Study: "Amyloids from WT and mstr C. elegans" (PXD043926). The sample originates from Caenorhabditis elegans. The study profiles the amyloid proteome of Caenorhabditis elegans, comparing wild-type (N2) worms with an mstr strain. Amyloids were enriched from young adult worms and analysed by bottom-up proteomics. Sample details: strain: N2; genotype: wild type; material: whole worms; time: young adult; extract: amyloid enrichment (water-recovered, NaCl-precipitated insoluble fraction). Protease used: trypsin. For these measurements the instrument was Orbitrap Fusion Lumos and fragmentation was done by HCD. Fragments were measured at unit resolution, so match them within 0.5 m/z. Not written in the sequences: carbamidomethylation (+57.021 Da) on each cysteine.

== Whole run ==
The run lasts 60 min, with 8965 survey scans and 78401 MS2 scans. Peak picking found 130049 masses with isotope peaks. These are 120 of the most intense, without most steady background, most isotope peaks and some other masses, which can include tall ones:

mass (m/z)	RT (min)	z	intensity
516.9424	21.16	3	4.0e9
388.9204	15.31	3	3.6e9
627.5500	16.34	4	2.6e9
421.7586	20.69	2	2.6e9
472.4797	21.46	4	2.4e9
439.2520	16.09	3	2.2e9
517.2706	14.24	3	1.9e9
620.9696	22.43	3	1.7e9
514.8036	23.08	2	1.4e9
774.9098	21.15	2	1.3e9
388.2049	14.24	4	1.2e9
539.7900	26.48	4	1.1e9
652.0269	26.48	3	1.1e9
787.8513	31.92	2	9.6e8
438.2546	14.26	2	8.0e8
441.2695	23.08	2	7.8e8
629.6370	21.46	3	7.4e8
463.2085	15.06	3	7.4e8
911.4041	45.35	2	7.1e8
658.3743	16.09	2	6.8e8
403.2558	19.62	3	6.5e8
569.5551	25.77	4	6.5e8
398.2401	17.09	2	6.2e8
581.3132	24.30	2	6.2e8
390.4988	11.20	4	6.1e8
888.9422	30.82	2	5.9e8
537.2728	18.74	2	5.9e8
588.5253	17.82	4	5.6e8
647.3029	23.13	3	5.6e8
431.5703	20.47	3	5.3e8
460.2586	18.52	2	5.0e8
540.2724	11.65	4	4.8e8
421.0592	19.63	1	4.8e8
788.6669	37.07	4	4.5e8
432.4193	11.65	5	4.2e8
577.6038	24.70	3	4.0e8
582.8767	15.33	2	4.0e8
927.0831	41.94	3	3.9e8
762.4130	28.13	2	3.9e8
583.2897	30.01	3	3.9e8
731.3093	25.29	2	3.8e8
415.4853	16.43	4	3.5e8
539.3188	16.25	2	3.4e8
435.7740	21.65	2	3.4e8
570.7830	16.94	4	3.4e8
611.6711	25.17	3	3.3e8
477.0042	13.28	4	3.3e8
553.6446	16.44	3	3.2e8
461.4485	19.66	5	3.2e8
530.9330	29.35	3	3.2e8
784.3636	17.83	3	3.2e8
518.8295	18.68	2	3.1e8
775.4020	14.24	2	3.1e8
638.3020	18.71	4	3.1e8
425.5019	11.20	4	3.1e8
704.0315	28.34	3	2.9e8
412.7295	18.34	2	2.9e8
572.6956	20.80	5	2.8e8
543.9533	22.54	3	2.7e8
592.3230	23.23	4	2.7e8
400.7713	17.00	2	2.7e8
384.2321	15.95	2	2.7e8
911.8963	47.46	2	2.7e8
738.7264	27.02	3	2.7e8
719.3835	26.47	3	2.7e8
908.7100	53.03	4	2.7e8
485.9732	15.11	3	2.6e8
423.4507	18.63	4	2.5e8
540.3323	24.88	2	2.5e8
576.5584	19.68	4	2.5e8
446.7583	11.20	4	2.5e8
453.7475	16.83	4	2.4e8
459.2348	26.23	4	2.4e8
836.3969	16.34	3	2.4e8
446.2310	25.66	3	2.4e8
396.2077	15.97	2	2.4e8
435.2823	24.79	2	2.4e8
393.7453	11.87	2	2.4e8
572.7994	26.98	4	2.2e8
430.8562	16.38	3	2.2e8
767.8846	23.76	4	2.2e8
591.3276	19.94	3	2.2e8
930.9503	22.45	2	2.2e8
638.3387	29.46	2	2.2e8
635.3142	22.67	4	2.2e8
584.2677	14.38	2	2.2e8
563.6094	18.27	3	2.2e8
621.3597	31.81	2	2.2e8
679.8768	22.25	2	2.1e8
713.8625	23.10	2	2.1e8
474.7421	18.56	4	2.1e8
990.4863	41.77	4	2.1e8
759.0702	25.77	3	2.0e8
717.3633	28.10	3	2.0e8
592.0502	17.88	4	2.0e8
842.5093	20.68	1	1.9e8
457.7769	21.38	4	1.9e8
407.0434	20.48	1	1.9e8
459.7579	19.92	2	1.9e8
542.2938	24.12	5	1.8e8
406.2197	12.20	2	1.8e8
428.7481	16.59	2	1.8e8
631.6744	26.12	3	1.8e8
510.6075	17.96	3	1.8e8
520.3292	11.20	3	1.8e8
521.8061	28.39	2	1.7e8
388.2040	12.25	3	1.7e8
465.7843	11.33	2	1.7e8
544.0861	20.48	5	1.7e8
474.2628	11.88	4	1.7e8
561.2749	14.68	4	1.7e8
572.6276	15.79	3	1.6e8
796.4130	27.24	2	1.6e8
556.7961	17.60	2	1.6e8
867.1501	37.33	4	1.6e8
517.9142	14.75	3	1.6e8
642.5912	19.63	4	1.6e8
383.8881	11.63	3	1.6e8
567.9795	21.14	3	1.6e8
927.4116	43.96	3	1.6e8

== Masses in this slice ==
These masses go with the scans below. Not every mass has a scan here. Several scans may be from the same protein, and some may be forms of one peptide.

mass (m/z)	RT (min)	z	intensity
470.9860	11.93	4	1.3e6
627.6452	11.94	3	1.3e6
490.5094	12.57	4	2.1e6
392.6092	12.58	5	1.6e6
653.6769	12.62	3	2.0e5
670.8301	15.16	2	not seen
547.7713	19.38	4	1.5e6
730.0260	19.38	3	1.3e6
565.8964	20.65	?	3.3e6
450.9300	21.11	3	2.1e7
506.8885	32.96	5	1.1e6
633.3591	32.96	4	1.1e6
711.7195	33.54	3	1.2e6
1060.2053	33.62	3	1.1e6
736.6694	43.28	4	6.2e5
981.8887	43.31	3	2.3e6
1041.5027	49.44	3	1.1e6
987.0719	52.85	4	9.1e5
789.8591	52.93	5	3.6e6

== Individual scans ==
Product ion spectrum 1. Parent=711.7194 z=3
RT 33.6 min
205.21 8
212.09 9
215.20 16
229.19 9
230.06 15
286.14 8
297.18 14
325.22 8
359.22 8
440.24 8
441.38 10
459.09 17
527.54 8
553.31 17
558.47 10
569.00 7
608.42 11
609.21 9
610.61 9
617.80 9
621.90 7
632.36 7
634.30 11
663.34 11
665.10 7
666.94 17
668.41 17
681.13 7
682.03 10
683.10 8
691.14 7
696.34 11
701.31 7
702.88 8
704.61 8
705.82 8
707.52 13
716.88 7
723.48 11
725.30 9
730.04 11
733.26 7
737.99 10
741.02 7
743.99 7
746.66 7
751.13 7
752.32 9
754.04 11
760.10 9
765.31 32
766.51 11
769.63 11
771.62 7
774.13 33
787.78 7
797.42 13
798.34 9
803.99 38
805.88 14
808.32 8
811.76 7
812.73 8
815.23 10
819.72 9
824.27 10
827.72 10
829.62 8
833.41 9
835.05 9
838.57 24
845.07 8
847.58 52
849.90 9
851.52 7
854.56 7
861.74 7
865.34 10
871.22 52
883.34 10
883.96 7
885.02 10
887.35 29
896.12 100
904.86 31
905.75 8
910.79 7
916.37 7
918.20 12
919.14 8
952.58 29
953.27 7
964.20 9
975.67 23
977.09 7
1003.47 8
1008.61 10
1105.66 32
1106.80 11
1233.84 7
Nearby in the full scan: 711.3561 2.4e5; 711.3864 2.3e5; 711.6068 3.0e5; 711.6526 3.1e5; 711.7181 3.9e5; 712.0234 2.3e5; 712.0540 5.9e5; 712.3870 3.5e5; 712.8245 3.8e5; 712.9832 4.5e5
Labelled peaks: y3 (359.22); y6 (632.36); y7 (733.26); y9 (1008.61); y10 (1105.66); y10++ (553.31); y11 (1233.84); y11++ (617.80); y12++ (666.94); y13++ (723.48); y14++ (774.13); y15++ (838.57); y16++ (896.12); y17++ (952.58); y18++ (1003.47); b3 (230.06); b3-H2O (212.09); b4-H2O (325.22); b5-H2O (440.24); prec-H2O+++ (705.82); y10 13C (1106.80)
Interpretation: GATIDETIVQPFKTSADVLK 99%
From: Probable pyruvate dehydrogenase E1 component subunit alpha, mitochondrial (pdha-1, P52899)

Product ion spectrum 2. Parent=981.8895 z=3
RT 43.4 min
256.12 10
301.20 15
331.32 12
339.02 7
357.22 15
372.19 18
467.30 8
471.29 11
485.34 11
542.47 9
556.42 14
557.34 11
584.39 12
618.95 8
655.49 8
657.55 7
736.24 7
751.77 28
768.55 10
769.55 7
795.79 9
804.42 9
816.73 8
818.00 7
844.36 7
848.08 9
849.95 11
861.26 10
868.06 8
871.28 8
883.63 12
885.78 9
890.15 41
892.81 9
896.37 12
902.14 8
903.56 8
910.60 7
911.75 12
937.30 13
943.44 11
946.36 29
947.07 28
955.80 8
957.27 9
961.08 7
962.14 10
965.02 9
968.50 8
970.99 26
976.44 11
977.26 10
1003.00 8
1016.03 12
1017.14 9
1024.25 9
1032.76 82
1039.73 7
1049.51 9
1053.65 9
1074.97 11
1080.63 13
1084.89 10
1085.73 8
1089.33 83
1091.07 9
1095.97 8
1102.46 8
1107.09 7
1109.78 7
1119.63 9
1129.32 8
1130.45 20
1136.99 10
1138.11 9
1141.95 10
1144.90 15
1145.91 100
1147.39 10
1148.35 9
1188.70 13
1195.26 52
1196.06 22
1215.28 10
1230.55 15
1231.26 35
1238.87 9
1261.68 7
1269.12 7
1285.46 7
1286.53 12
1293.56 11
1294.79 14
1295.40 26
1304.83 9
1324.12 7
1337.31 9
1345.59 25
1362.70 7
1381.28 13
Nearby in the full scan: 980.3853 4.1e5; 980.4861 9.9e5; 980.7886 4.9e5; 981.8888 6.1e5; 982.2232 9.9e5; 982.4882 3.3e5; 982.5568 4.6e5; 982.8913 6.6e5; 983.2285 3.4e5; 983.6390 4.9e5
Labelled peaks: y3 (331.32); y12++ (618.95); y17++ (861.26); y19++ (946.36); y25++ (1230.55); b3 (256.12); b4 (357.22); b5 (485.34); b6 (556.42); b7 (655.49); b8 (768.55); b11 (1053.65); y26-H2O++ (1285.46); b5-H2O (467.30)
Interpretation: ALATQAVLLTALGNSSPVKFNTGTTGVIAK 90%
From: Peptidase M16 N-terminal domain-containing protein (ucr-2.2, Q22370)

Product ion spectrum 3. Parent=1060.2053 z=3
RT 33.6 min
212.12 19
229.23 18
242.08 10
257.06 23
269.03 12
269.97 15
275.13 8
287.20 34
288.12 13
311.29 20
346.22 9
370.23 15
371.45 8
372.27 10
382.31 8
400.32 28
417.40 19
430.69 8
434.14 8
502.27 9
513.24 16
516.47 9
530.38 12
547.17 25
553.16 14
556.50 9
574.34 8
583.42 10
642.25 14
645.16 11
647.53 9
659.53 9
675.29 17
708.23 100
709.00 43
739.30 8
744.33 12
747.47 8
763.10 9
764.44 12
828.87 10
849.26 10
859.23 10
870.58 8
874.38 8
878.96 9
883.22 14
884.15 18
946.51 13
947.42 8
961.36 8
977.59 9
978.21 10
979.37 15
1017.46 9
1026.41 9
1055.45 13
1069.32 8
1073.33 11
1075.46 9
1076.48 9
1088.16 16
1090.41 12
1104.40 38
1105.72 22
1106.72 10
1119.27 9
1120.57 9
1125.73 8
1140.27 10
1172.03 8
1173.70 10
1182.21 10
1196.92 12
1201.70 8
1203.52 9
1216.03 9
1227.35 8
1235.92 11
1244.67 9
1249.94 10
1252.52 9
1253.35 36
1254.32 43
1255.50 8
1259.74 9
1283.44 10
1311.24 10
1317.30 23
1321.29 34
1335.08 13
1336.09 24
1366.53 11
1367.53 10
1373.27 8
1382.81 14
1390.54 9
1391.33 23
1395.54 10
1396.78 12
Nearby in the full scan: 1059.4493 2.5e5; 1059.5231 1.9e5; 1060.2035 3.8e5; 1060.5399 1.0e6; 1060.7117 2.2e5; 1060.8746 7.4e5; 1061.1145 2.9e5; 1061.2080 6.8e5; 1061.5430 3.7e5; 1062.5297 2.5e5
Labelled peaks: y2 (275.13); y3 (346.22); y4 (417.40); y5 (516.47); y6 (645.16); y9 (946.51); y10 (1017.46); y11 (1104.40); y12 (1203.52); y14++ (708.23); y15++ (764.44); y23++ (1252.52); b3 (287.20); b5 (547.17); b6 (675.29); b12 (1395.54); y7 or b7-H2O (744.33); y9 13C (947.42)
Interpretation: ASQLFQSQDNYIQQIPNVSASDVEVAAKK 99%
From: Peptidase M16 N-terminal domain-containing protein (ucr-2.2, Q22370)

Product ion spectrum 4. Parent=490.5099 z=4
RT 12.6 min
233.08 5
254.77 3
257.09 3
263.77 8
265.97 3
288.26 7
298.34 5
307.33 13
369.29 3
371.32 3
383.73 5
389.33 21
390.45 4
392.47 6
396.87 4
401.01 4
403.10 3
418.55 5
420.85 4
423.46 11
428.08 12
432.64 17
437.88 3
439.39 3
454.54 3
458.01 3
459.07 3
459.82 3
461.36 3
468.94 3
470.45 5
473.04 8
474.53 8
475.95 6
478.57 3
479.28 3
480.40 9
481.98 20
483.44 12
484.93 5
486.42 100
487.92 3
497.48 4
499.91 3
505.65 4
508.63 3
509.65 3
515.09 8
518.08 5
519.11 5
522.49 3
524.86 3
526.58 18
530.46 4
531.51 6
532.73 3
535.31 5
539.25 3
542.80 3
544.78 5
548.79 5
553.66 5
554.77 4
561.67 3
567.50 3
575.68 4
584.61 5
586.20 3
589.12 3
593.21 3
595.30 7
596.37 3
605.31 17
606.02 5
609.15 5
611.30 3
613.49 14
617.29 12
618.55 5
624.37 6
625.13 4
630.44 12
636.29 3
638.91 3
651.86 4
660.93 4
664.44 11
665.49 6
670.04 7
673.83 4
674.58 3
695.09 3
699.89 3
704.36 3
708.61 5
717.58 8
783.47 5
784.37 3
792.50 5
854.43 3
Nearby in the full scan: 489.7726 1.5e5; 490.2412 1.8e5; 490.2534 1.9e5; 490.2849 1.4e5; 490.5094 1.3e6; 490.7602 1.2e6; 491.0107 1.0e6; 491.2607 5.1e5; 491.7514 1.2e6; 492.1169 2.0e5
Labelled peaks: y3 (389.33); y4 (526.58); y4++ (263.77); y5 (613.49); y5++ (307.33); y8++ (428.08); y17+++ (630.44); b5 (535.31); b6 (664.44); b7 (792.50); b12++ (617.29); b9-H2O++ (480.40); b8++ or y12+++ (432.64); prec-H2O++++ (486.42); y3 13C (390.45)
Interpretation: AGSRYEKANQAGLSHTIR 99%
From: Peptidase M16 N-terminal domain-containing protein (ucr-2.2, Q22370)

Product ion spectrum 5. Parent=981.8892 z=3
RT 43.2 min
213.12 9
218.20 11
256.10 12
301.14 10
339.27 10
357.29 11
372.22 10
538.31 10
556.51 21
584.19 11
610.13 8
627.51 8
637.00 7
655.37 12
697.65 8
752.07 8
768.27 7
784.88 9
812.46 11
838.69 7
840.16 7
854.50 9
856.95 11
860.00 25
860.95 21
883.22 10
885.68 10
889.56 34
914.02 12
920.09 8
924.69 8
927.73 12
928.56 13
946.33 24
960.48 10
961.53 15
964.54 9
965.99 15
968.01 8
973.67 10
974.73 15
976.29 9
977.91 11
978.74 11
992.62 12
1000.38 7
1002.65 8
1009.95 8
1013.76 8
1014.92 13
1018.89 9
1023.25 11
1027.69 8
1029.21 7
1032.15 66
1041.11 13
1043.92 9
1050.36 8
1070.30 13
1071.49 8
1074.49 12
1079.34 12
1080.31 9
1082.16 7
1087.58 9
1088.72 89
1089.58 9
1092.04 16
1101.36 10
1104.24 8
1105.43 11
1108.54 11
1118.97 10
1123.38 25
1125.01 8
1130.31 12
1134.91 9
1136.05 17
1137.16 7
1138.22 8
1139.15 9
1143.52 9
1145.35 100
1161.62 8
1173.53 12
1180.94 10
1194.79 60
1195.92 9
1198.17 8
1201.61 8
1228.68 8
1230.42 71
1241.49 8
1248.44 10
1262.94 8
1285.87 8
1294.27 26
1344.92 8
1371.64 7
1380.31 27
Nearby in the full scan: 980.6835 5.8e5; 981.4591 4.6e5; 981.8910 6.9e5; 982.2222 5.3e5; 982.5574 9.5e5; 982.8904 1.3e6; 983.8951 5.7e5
Same precursor as scan 2 and at about the same time. The peaks in common include that scan's b3, b4, b7, b8, y19++ and y25++.
Labelled peaks: y2 (218.20); y10 (961.53); y11 (1108.54); y18++ (889.56); y19++ (946.33); y21++ (1032.15); y22++ (1088.72); y23++ (1145.35); y24++ (1194.79); y25++ (1230.42); y26++ (1294.27); y27++ (1344.92); y28++ (1380.31); b3 (256.10); b4 (357.29); b7 (655.37); b8 (768.27); b18++ (854.50); b4-H2O (339.27); b6-H2O (538.31); b10-H2O (964.54)
Interpretation: ALATQAVLLTALGNSSPVKFNTGTTGVIAK 99%
From: Peptidase M16 N-terminal domain-containing protein (ucr-2.2, Q22370)

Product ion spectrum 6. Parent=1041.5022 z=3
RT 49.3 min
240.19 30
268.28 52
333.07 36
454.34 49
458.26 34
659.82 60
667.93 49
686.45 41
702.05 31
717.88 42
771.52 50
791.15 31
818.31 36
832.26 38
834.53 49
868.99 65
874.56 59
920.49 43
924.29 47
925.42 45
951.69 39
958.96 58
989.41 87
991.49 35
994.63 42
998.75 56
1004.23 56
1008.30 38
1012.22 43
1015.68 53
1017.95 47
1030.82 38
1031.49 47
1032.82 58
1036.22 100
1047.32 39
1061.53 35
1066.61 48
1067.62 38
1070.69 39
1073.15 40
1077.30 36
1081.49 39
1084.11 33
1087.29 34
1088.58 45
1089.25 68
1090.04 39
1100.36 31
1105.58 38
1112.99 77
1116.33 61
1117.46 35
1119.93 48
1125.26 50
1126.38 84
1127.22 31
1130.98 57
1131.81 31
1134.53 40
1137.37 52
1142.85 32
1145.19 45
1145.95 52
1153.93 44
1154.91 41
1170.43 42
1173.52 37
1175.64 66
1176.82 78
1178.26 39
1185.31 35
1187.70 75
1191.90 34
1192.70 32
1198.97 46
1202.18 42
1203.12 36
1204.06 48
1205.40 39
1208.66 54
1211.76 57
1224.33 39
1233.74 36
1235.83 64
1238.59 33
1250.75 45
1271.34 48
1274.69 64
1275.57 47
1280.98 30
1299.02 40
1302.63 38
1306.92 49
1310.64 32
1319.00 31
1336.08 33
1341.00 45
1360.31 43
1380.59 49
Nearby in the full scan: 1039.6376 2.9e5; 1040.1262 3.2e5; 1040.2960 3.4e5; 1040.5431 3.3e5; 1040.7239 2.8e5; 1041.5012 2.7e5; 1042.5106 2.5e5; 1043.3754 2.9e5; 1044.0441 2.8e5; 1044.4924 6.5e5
Labelled peaks: y4 (458.26); y6 (686.45); y8 (874.56); y9 (989.41); y10 (1088.58); y11 (1274.69); y14++ (771.52); y19++ (1066.61); y21++ (1198.97); b4 (333.07); b14++ (791.15); y11 13C (1275.57)
Interpretation: SSASTEYYTRGDYVPGIWVDGMDILAVR isolated at M+1 85%
From: Probable pyruvate dehydrogenase E1 component subunit alpha, mitochondrial (pdha-1, P52899)

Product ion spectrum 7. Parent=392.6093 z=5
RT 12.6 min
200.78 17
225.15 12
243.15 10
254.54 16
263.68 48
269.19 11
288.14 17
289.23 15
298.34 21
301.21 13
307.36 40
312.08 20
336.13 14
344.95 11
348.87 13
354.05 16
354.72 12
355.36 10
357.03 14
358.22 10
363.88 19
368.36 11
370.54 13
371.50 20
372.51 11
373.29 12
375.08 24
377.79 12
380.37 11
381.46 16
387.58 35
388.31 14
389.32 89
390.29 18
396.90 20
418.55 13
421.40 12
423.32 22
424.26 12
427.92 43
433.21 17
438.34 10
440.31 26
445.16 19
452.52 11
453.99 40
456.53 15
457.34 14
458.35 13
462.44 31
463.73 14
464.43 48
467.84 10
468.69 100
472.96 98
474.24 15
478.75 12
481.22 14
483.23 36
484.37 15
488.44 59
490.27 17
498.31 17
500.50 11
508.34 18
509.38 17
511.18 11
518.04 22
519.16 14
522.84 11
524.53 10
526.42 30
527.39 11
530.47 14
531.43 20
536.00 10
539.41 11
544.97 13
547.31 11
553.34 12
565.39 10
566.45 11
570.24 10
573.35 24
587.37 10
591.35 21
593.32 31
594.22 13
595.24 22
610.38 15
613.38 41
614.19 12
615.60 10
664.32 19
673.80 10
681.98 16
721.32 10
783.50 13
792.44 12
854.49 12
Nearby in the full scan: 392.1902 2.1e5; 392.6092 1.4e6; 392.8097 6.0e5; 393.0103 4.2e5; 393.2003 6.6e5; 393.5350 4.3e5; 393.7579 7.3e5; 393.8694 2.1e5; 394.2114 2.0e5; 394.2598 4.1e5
Same neutral mass as scan 4, at another charge and at about the same time. The peaks in common include scan 4's b6, b7, y3, y4, y4++, y5, y5++ and y8++.
Labelled peaks: y2 (288.14); y3 (389.32); y4 (526.42); y4++ (263.68); y5 (613.38); y5++ (307.36); y7 (783.50); y8 (854.49); y8++ (427.92); b6 (664.32); b7 (792.44); b10++ (553.34); y3 13C (390.29); y4 13C (527.39); y5 13C (614.19)
Interpretation: AGSRYEKANQAGLSHTIR 99%
From: Peptidase M16 N-terminal domain-containing protein (ucr-2.2, Q22370)

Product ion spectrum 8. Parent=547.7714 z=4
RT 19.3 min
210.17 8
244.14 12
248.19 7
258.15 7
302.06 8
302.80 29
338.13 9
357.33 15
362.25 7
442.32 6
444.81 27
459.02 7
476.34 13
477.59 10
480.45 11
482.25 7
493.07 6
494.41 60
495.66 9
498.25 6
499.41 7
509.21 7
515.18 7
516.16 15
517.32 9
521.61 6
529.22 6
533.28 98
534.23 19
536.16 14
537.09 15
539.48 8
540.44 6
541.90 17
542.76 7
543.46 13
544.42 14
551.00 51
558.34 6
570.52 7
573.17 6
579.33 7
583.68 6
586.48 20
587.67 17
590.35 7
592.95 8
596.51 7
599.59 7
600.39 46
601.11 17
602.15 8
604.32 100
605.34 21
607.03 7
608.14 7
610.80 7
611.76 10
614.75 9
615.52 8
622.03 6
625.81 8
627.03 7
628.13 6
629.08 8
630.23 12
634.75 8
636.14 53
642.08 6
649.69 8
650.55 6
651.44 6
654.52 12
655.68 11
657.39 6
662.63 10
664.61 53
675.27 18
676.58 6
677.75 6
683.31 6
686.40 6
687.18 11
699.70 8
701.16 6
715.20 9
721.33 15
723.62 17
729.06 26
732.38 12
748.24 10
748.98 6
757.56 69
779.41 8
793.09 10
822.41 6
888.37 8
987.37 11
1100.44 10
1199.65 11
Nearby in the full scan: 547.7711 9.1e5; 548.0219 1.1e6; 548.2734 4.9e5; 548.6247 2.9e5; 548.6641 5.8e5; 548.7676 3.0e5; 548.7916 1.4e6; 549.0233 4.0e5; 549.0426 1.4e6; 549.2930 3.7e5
Labelled peaks: y2 (248.19); y3 (362.25); y4 (476.34); y5 (533.28); y6 (604.32); y6++ (302.80); y7 (675.27); y8 (732.38); y11++ (495.66); b3 (302.06); b8 (888.37); b8++ (444.81); b9 (987.37); b9++ (494.41); b10 (1100.44); b10++ (551.00); b11 (1199.65); b11++ (600.39); b12++ (636.14); b13++ (664.61); b14++ (729.06); b15++ (757.56); b16++ (793.09); y5-NH3 (516.16); y7-H2O (657.39); prec-H2O++++ (543.46); y5 13C (534.23); y6 13C (605.34)
Interpretation: DADSKYAHVIVAGEGAAGNNTK 99%
From: Peptidase M16 N-terminal domain-containing protein (ucr-2.2, Q22370)

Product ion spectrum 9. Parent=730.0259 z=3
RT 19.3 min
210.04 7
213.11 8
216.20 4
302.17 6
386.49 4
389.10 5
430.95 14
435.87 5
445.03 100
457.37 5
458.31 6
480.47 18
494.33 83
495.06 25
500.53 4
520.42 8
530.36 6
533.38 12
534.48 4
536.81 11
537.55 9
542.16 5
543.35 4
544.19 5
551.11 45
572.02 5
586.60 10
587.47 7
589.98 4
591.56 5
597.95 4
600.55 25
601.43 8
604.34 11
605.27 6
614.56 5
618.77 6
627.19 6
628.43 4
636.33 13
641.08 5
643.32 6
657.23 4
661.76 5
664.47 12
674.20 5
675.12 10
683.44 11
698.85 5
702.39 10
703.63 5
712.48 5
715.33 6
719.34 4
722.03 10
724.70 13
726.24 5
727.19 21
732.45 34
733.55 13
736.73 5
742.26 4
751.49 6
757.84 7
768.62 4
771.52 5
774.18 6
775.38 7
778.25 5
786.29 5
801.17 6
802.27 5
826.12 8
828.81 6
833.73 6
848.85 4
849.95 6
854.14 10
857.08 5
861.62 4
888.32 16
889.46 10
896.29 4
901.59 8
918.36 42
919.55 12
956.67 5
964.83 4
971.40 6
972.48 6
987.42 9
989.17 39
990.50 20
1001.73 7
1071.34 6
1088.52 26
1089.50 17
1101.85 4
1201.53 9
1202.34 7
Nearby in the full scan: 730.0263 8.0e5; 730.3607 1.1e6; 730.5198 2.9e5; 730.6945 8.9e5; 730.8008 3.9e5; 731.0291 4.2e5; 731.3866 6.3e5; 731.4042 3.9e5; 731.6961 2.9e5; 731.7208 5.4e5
The same neutral mass as scan 8, at another charge and at about the same time. Shared peaks include that scan's b9++, b10++, b11++, b13++, y5, y6, y7 and y8.
Labelled peaks: y5 (533.38); y6 (604.34); y7 (675.12); y8 (732.45); y10 (918.36); y11 (989.17); y11++ (495.06); y12 (1088.52); y13 (1201.53); b3 (302.17); b4 (389.10); b8 (888.32); b8++ (445.03); b9 (987.42); b9++ (494.33); b10++ (551.11); b11++ (600.55); b13++ (664.47); y5 13C (534.48); y6 13C (605.27); y8 13C (733.55); b8 13C (889.46); y10 13C (919.55); y12 13C (1089.50); y13 13C (1202.34)
Interpretation: DADSKYAHVIVAGEGAAGNNTK 99%
From: Peptidase M16 N-terminal domain-containing protein (ucr-2.2, Q22370)

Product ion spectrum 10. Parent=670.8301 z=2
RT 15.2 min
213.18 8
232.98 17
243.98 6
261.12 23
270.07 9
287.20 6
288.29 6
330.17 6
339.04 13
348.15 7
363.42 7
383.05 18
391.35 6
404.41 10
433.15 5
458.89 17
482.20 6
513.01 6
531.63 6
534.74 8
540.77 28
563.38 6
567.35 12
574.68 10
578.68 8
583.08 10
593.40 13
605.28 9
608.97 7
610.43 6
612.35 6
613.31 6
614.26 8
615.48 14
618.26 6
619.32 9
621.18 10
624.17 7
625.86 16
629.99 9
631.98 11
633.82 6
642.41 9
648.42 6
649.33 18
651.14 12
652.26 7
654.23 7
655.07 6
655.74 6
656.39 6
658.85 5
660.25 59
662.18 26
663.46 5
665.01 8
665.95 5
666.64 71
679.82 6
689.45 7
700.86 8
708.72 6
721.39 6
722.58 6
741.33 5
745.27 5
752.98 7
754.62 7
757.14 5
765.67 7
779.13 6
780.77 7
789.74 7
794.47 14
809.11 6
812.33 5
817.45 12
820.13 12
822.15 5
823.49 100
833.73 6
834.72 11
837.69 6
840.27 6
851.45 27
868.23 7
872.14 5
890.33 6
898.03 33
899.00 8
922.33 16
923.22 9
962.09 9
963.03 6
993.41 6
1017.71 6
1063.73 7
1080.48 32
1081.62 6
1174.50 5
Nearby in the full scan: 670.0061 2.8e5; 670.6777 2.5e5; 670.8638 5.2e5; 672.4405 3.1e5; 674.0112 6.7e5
Labelled peaks: y4 (567.35); y6 (794.47); y7 (851.45); y10 (1080.48); y10++ (540.77); y11++ (605.28); b2 (261.12); b3 (348.15); y5-NH3 (663.46); b3-H2O (330.17); a2 (232.98); y10 13C (1081.62)
Interpretation: MESAAGNLYKEK 98%
From: Probable pyruvate dehydrogenase E1 component subunit alpha, mitochondrial (pdha-1, P52899)

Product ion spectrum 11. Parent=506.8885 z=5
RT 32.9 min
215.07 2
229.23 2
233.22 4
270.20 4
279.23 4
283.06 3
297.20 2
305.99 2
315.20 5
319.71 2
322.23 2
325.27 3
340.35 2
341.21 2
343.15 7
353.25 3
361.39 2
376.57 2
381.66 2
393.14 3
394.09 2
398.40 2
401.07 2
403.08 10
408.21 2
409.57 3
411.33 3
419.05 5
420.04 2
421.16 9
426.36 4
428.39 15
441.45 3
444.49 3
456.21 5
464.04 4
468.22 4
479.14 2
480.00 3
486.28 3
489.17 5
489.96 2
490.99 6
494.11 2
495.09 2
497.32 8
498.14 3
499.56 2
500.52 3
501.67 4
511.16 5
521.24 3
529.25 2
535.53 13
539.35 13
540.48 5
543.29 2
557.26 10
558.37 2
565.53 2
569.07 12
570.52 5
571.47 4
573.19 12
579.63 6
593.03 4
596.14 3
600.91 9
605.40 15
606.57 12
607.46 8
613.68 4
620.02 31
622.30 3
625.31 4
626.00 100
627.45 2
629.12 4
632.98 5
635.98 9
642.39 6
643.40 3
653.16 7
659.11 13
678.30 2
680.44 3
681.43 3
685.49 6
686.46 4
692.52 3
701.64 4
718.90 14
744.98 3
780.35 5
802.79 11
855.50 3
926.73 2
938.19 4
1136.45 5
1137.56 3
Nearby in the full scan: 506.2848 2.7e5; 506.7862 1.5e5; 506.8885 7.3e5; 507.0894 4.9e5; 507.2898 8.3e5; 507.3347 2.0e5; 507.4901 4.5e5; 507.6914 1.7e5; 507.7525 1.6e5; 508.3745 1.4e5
Labelled peaks: y2 (322.23); y3 (393.14); y5 (605.40); y7 (855.50); y10++ (569.07); y14+++ (535.53); y15+++ (573.19); y17+++ (626.00); y18+++ (659.11); b4 (343.15); b5 (456.21); b6 (557.26); y16-H2O+++ (600.91); y17-H2O+++ (620.02); b6-H2O (539.35); y7++ or a5 (428.39); y14++ or b16++ (802.79); b6-H2O 13C (540.48); b6 13C (558.37)
Interpretation: LGN(+0.98)GLTVGTIDSHKPIAHLVLAFR 95%
From: Peptidase M16 N-terminal domain-containing protein (ucr-2.2, Q22370)

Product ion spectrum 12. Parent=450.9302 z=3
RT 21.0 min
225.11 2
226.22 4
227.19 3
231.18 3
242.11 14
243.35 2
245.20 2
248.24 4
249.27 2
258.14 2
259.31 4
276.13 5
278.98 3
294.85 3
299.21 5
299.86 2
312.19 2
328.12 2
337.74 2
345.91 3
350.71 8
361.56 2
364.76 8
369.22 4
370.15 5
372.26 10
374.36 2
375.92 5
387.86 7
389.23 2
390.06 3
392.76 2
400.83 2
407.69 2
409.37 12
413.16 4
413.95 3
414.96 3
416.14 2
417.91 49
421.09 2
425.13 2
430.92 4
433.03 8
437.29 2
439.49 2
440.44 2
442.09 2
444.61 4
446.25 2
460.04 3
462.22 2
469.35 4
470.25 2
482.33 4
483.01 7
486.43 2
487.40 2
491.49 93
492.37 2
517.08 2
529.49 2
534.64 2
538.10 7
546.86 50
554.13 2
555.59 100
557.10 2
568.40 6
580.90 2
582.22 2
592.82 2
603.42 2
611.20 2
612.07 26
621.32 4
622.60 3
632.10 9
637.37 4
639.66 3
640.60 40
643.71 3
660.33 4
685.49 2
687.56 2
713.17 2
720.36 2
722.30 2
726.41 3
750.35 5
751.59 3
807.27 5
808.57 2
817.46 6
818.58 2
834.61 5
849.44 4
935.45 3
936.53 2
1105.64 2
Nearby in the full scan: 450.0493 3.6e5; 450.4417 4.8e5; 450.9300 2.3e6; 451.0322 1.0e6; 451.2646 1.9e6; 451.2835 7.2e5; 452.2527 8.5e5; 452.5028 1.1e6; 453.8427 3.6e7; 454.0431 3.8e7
Labelled peaks: y2 (312.19); y6++ (369.22); y7 (834.61); y7++ (417.91); y8++ (491.49); y9++ (555.59); y10++ (612.07); y11++ (640.60); b3 (242.11); b4 (370.15); y7-NH3++ (409.37); y11-NH3++ (632.10)
Interpretation: AGLQFPVGRLHR 50%; alternatively AGLQFPVGRIHR 50%
The sequence fits with Ile and with Leu.
From: Histone H2A (his-3, P09588) (or a close relative)

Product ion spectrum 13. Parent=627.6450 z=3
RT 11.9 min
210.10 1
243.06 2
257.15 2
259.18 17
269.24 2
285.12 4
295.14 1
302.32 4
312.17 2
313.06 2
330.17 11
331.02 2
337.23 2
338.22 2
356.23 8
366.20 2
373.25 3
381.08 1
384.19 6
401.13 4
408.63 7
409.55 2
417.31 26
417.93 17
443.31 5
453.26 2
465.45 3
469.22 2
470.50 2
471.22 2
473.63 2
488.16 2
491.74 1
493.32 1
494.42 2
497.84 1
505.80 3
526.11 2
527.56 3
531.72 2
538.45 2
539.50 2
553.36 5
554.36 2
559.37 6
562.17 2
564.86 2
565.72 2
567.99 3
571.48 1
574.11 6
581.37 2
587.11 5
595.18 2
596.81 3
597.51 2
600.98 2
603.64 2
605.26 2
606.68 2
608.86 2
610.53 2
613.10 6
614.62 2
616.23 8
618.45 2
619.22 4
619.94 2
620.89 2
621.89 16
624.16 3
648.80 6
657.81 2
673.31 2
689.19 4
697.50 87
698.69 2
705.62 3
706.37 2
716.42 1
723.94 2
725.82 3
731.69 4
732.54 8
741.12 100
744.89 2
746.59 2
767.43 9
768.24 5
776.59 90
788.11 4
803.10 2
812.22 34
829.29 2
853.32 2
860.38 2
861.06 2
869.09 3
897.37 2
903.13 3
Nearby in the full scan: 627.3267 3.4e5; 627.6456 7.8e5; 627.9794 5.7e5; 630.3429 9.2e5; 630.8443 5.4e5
Labelled peaks: y4 (559.37); y13++ (697.50); y14++ (741.12); y15++ (776.59); y16++ (812.22); b3 (259.18); b4 (330.17); b6 (488.16); prec-H2O+++ (621.89)
Interpretation: SGNAASPSSSAYKGGEVRR 99%
From: Peptidase M16 N-terminal domain-containing protein (ucr-2.2, Q22370)

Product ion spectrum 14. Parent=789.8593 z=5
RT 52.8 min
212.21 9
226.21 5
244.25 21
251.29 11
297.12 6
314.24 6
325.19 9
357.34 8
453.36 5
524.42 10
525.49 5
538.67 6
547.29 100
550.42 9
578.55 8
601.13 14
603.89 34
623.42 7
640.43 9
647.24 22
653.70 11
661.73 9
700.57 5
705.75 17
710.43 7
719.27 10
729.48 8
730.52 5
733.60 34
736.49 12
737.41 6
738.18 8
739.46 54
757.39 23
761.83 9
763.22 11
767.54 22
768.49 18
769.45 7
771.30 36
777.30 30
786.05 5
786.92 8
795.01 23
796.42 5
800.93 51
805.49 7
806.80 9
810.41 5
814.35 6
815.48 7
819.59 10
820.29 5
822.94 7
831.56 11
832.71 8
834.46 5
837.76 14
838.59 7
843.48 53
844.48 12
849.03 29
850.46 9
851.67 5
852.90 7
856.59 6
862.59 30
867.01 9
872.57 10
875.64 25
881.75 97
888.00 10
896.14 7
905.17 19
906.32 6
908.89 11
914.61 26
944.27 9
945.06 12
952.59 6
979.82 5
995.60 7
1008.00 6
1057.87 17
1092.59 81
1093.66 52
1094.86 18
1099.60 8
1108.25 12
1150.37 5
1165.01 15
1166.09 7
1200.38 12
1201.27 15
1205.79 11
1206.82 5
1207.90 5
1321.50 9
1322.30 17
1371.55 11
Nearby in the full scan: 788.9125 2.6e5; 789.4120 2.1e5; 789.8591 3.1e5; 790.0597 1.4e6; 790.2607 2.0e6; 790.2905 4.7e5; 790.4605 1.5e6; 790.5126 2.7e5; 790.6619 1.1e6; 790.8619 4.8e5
Labelled peaks: y2 (244.25); y3 (357.34); y6 (640.43); y8 (881.75); y9 (995.60); y10 (1092.59); y10++ (547.29); y11 (1205.79); b2 (251.29); b9++ (524.42); b16++ (944.27); b17++ (979.82); b18++ (1008.00); b19++ (1057.87); b19+++ (705.75); b20++ (1108.25); b20+++ (739.46); b21++ (1165.01); b22++ (1200.38); b22+++ (800.93); b24+++ (862.59); b25++ (1321.50); y2-H2O (226.21); y4-NH3 (453.36); y6-NH3 (623.42); y25+++ or b23+++ (843.48); b8-H2O or b26+++ (914.61); y10 13C (1093.66); y11 13C (1206.82)
Interpretation: HLQLAVRNDEELNKLLAGVTIAQGGVLPNIQAVLLPK 99%
From: Histone H2A (his-3, P09588)

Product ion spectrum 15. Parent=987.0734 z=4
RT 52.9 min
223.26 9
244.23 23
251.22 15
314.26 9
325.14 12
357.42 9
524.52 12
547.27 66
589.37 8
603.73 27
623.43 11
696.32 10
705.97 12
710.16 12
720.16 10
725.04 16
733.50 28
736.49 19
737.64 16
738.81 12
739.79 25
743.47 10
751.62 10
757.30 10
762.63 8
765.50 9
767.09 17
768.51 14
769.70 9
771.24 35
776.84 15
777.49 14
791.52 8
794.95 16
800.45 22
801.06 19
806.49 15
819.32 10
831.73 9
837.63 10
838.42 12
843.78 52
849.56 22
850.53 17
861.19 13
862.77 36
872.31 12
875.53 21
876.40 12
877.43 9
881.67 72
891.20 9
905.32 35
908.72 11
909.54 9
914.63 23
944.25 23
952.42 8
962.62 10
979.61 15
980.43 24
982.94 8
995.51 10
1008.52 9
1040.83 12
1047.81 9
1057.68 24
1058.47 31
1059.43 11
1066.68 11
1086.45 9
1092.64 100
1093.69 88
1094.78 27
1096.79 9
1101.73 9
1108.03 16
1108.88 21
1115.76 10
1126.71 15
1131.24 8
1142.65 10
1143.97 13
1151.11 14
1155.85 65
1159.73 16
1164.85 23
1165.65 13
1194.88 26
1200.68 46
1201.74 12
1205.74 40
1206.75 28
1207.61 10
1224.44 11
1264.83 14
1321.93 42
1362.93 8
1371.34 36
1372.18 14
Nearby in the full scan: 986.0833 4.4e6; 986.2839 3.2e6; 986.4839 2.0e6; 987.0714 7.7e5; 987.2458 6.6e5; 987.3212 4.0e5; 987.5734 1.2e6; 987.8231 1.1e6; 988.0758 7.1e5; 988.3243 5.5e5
The same neutral mass as scan 14, in a different charge state and at about the same time. The peaks in common include scan 14's b20++, b21++, y2, y3, y8, y9, y10 and y11.
Labelled peaks: y2 (244.23); y3 (357.42); y7 (768.51); y8 (881.67); y9 (995.51); y10 (1092.64); y11 (1205.74); b2 (251.22); b9++ (524.52); b13++ (767.09); b16++ (944.25); b17++ (979.61); b19++ (1057.68); b20++ (1108.03); b21++ (1164.85); y6-NH3 (623.43); b21-H2O++ (1155.85); y14++ or b12++ (710.16); y10 13C (1093.69); y11 13C (1206.75)
Interpretation: HLQLAVRNDEELNKLLAGVTIAQGGVLPNIQAVLLPK 99%
From: Histone H2A (his-3, P09588)

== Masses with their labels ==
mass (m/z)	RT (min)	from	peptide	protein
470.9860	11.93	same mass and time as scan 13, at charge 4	SGNAASPSSSAYKGGEVRR	ucr-2.2
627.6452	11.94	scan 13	SGNAASPSSSAYKGGEVRR	ucr-2.2
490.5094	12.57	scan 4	AGSRYEKANQAGLSHTIR	ucr-2.2
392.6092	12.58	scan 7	AGSRYEKANQAGLSHTIR	ucr-2.2
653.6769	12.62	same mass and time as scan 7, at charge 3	AGSRYEKANQAGLSHTIR	ucr-2.2
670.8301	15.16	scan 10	MESAAGNLYKEK	pdha-1
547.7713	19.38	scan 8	DADSKYAHVIVAGEGAAGNNTK	ucr-2.2
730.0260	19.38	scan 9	DADSKYAHVIVAGEGAAGNNTK	ucr-2.2
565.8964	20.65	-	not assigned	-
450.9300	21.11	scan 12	AGLQFPVGRLHR (I or L uncertain)	his-3 (or a close relative)
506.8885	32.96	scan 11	LGN(+0.98)GLTVGTIDSHKPIAHLVLAFR	ucr-2.2
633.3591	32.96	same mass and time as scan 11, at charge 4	LGN(+0.98)GLTVGTIDSHKPIAHLVLAFR	ucr-2.2
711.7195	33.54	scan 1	GATIDETIVQPFKTSADVLK	pdha-1
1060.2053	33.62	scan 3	ASQLFQSQDNYIQQIPNVSASDVEVAAKK	ucr-2.2
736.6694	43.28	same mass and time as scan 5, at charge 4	ALATQAVLLTALGNSSPVKFNTGTTGVIAK	ucr-2.2
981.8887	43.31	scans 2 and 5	ALATQAVLLTALGNSSPVKFNTGTTGVIAK	ucr-2.2
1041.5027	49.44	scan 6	SSASTEYYTRGDYVPGIWVDGMDILAVR isolated at M+1	pdha-1
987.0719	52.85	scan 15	HLQLAVRNDEELNKLLAGVTIAQGGVLPNIQAVLLPK	his-3
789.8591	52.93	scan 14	HLQLAVRNDEELNKLLAGVTIAQGGVLPNIQAVLLPK	his-3

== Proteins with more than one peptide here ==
- Scans 1, 6 and 10: 3 peptides of Probable pyruvate dehydrogenase E1 component subunit alpha, mitochondrial (pdha-1, P52899). These scans cover residues 68-79, 230-257 and 373-392 of its 397 residues.
- Scans 2, 3, 4, 5, 7, 8, 9, 11 and 13: 6 peptides of Peptidase M16 N-terminal domain-containing protein (ucr-2.2, Q22370). These scans cover residues 27-68, 225-295 and 372-400 of its 422 residues.
- Scans 12, 14 and 15: 2 peptides of Histone H2A (his-3, P09588). These scans cover residues 23-34 and 84-120 of its 127 residues. 1 of the peptides could also come from a close relative.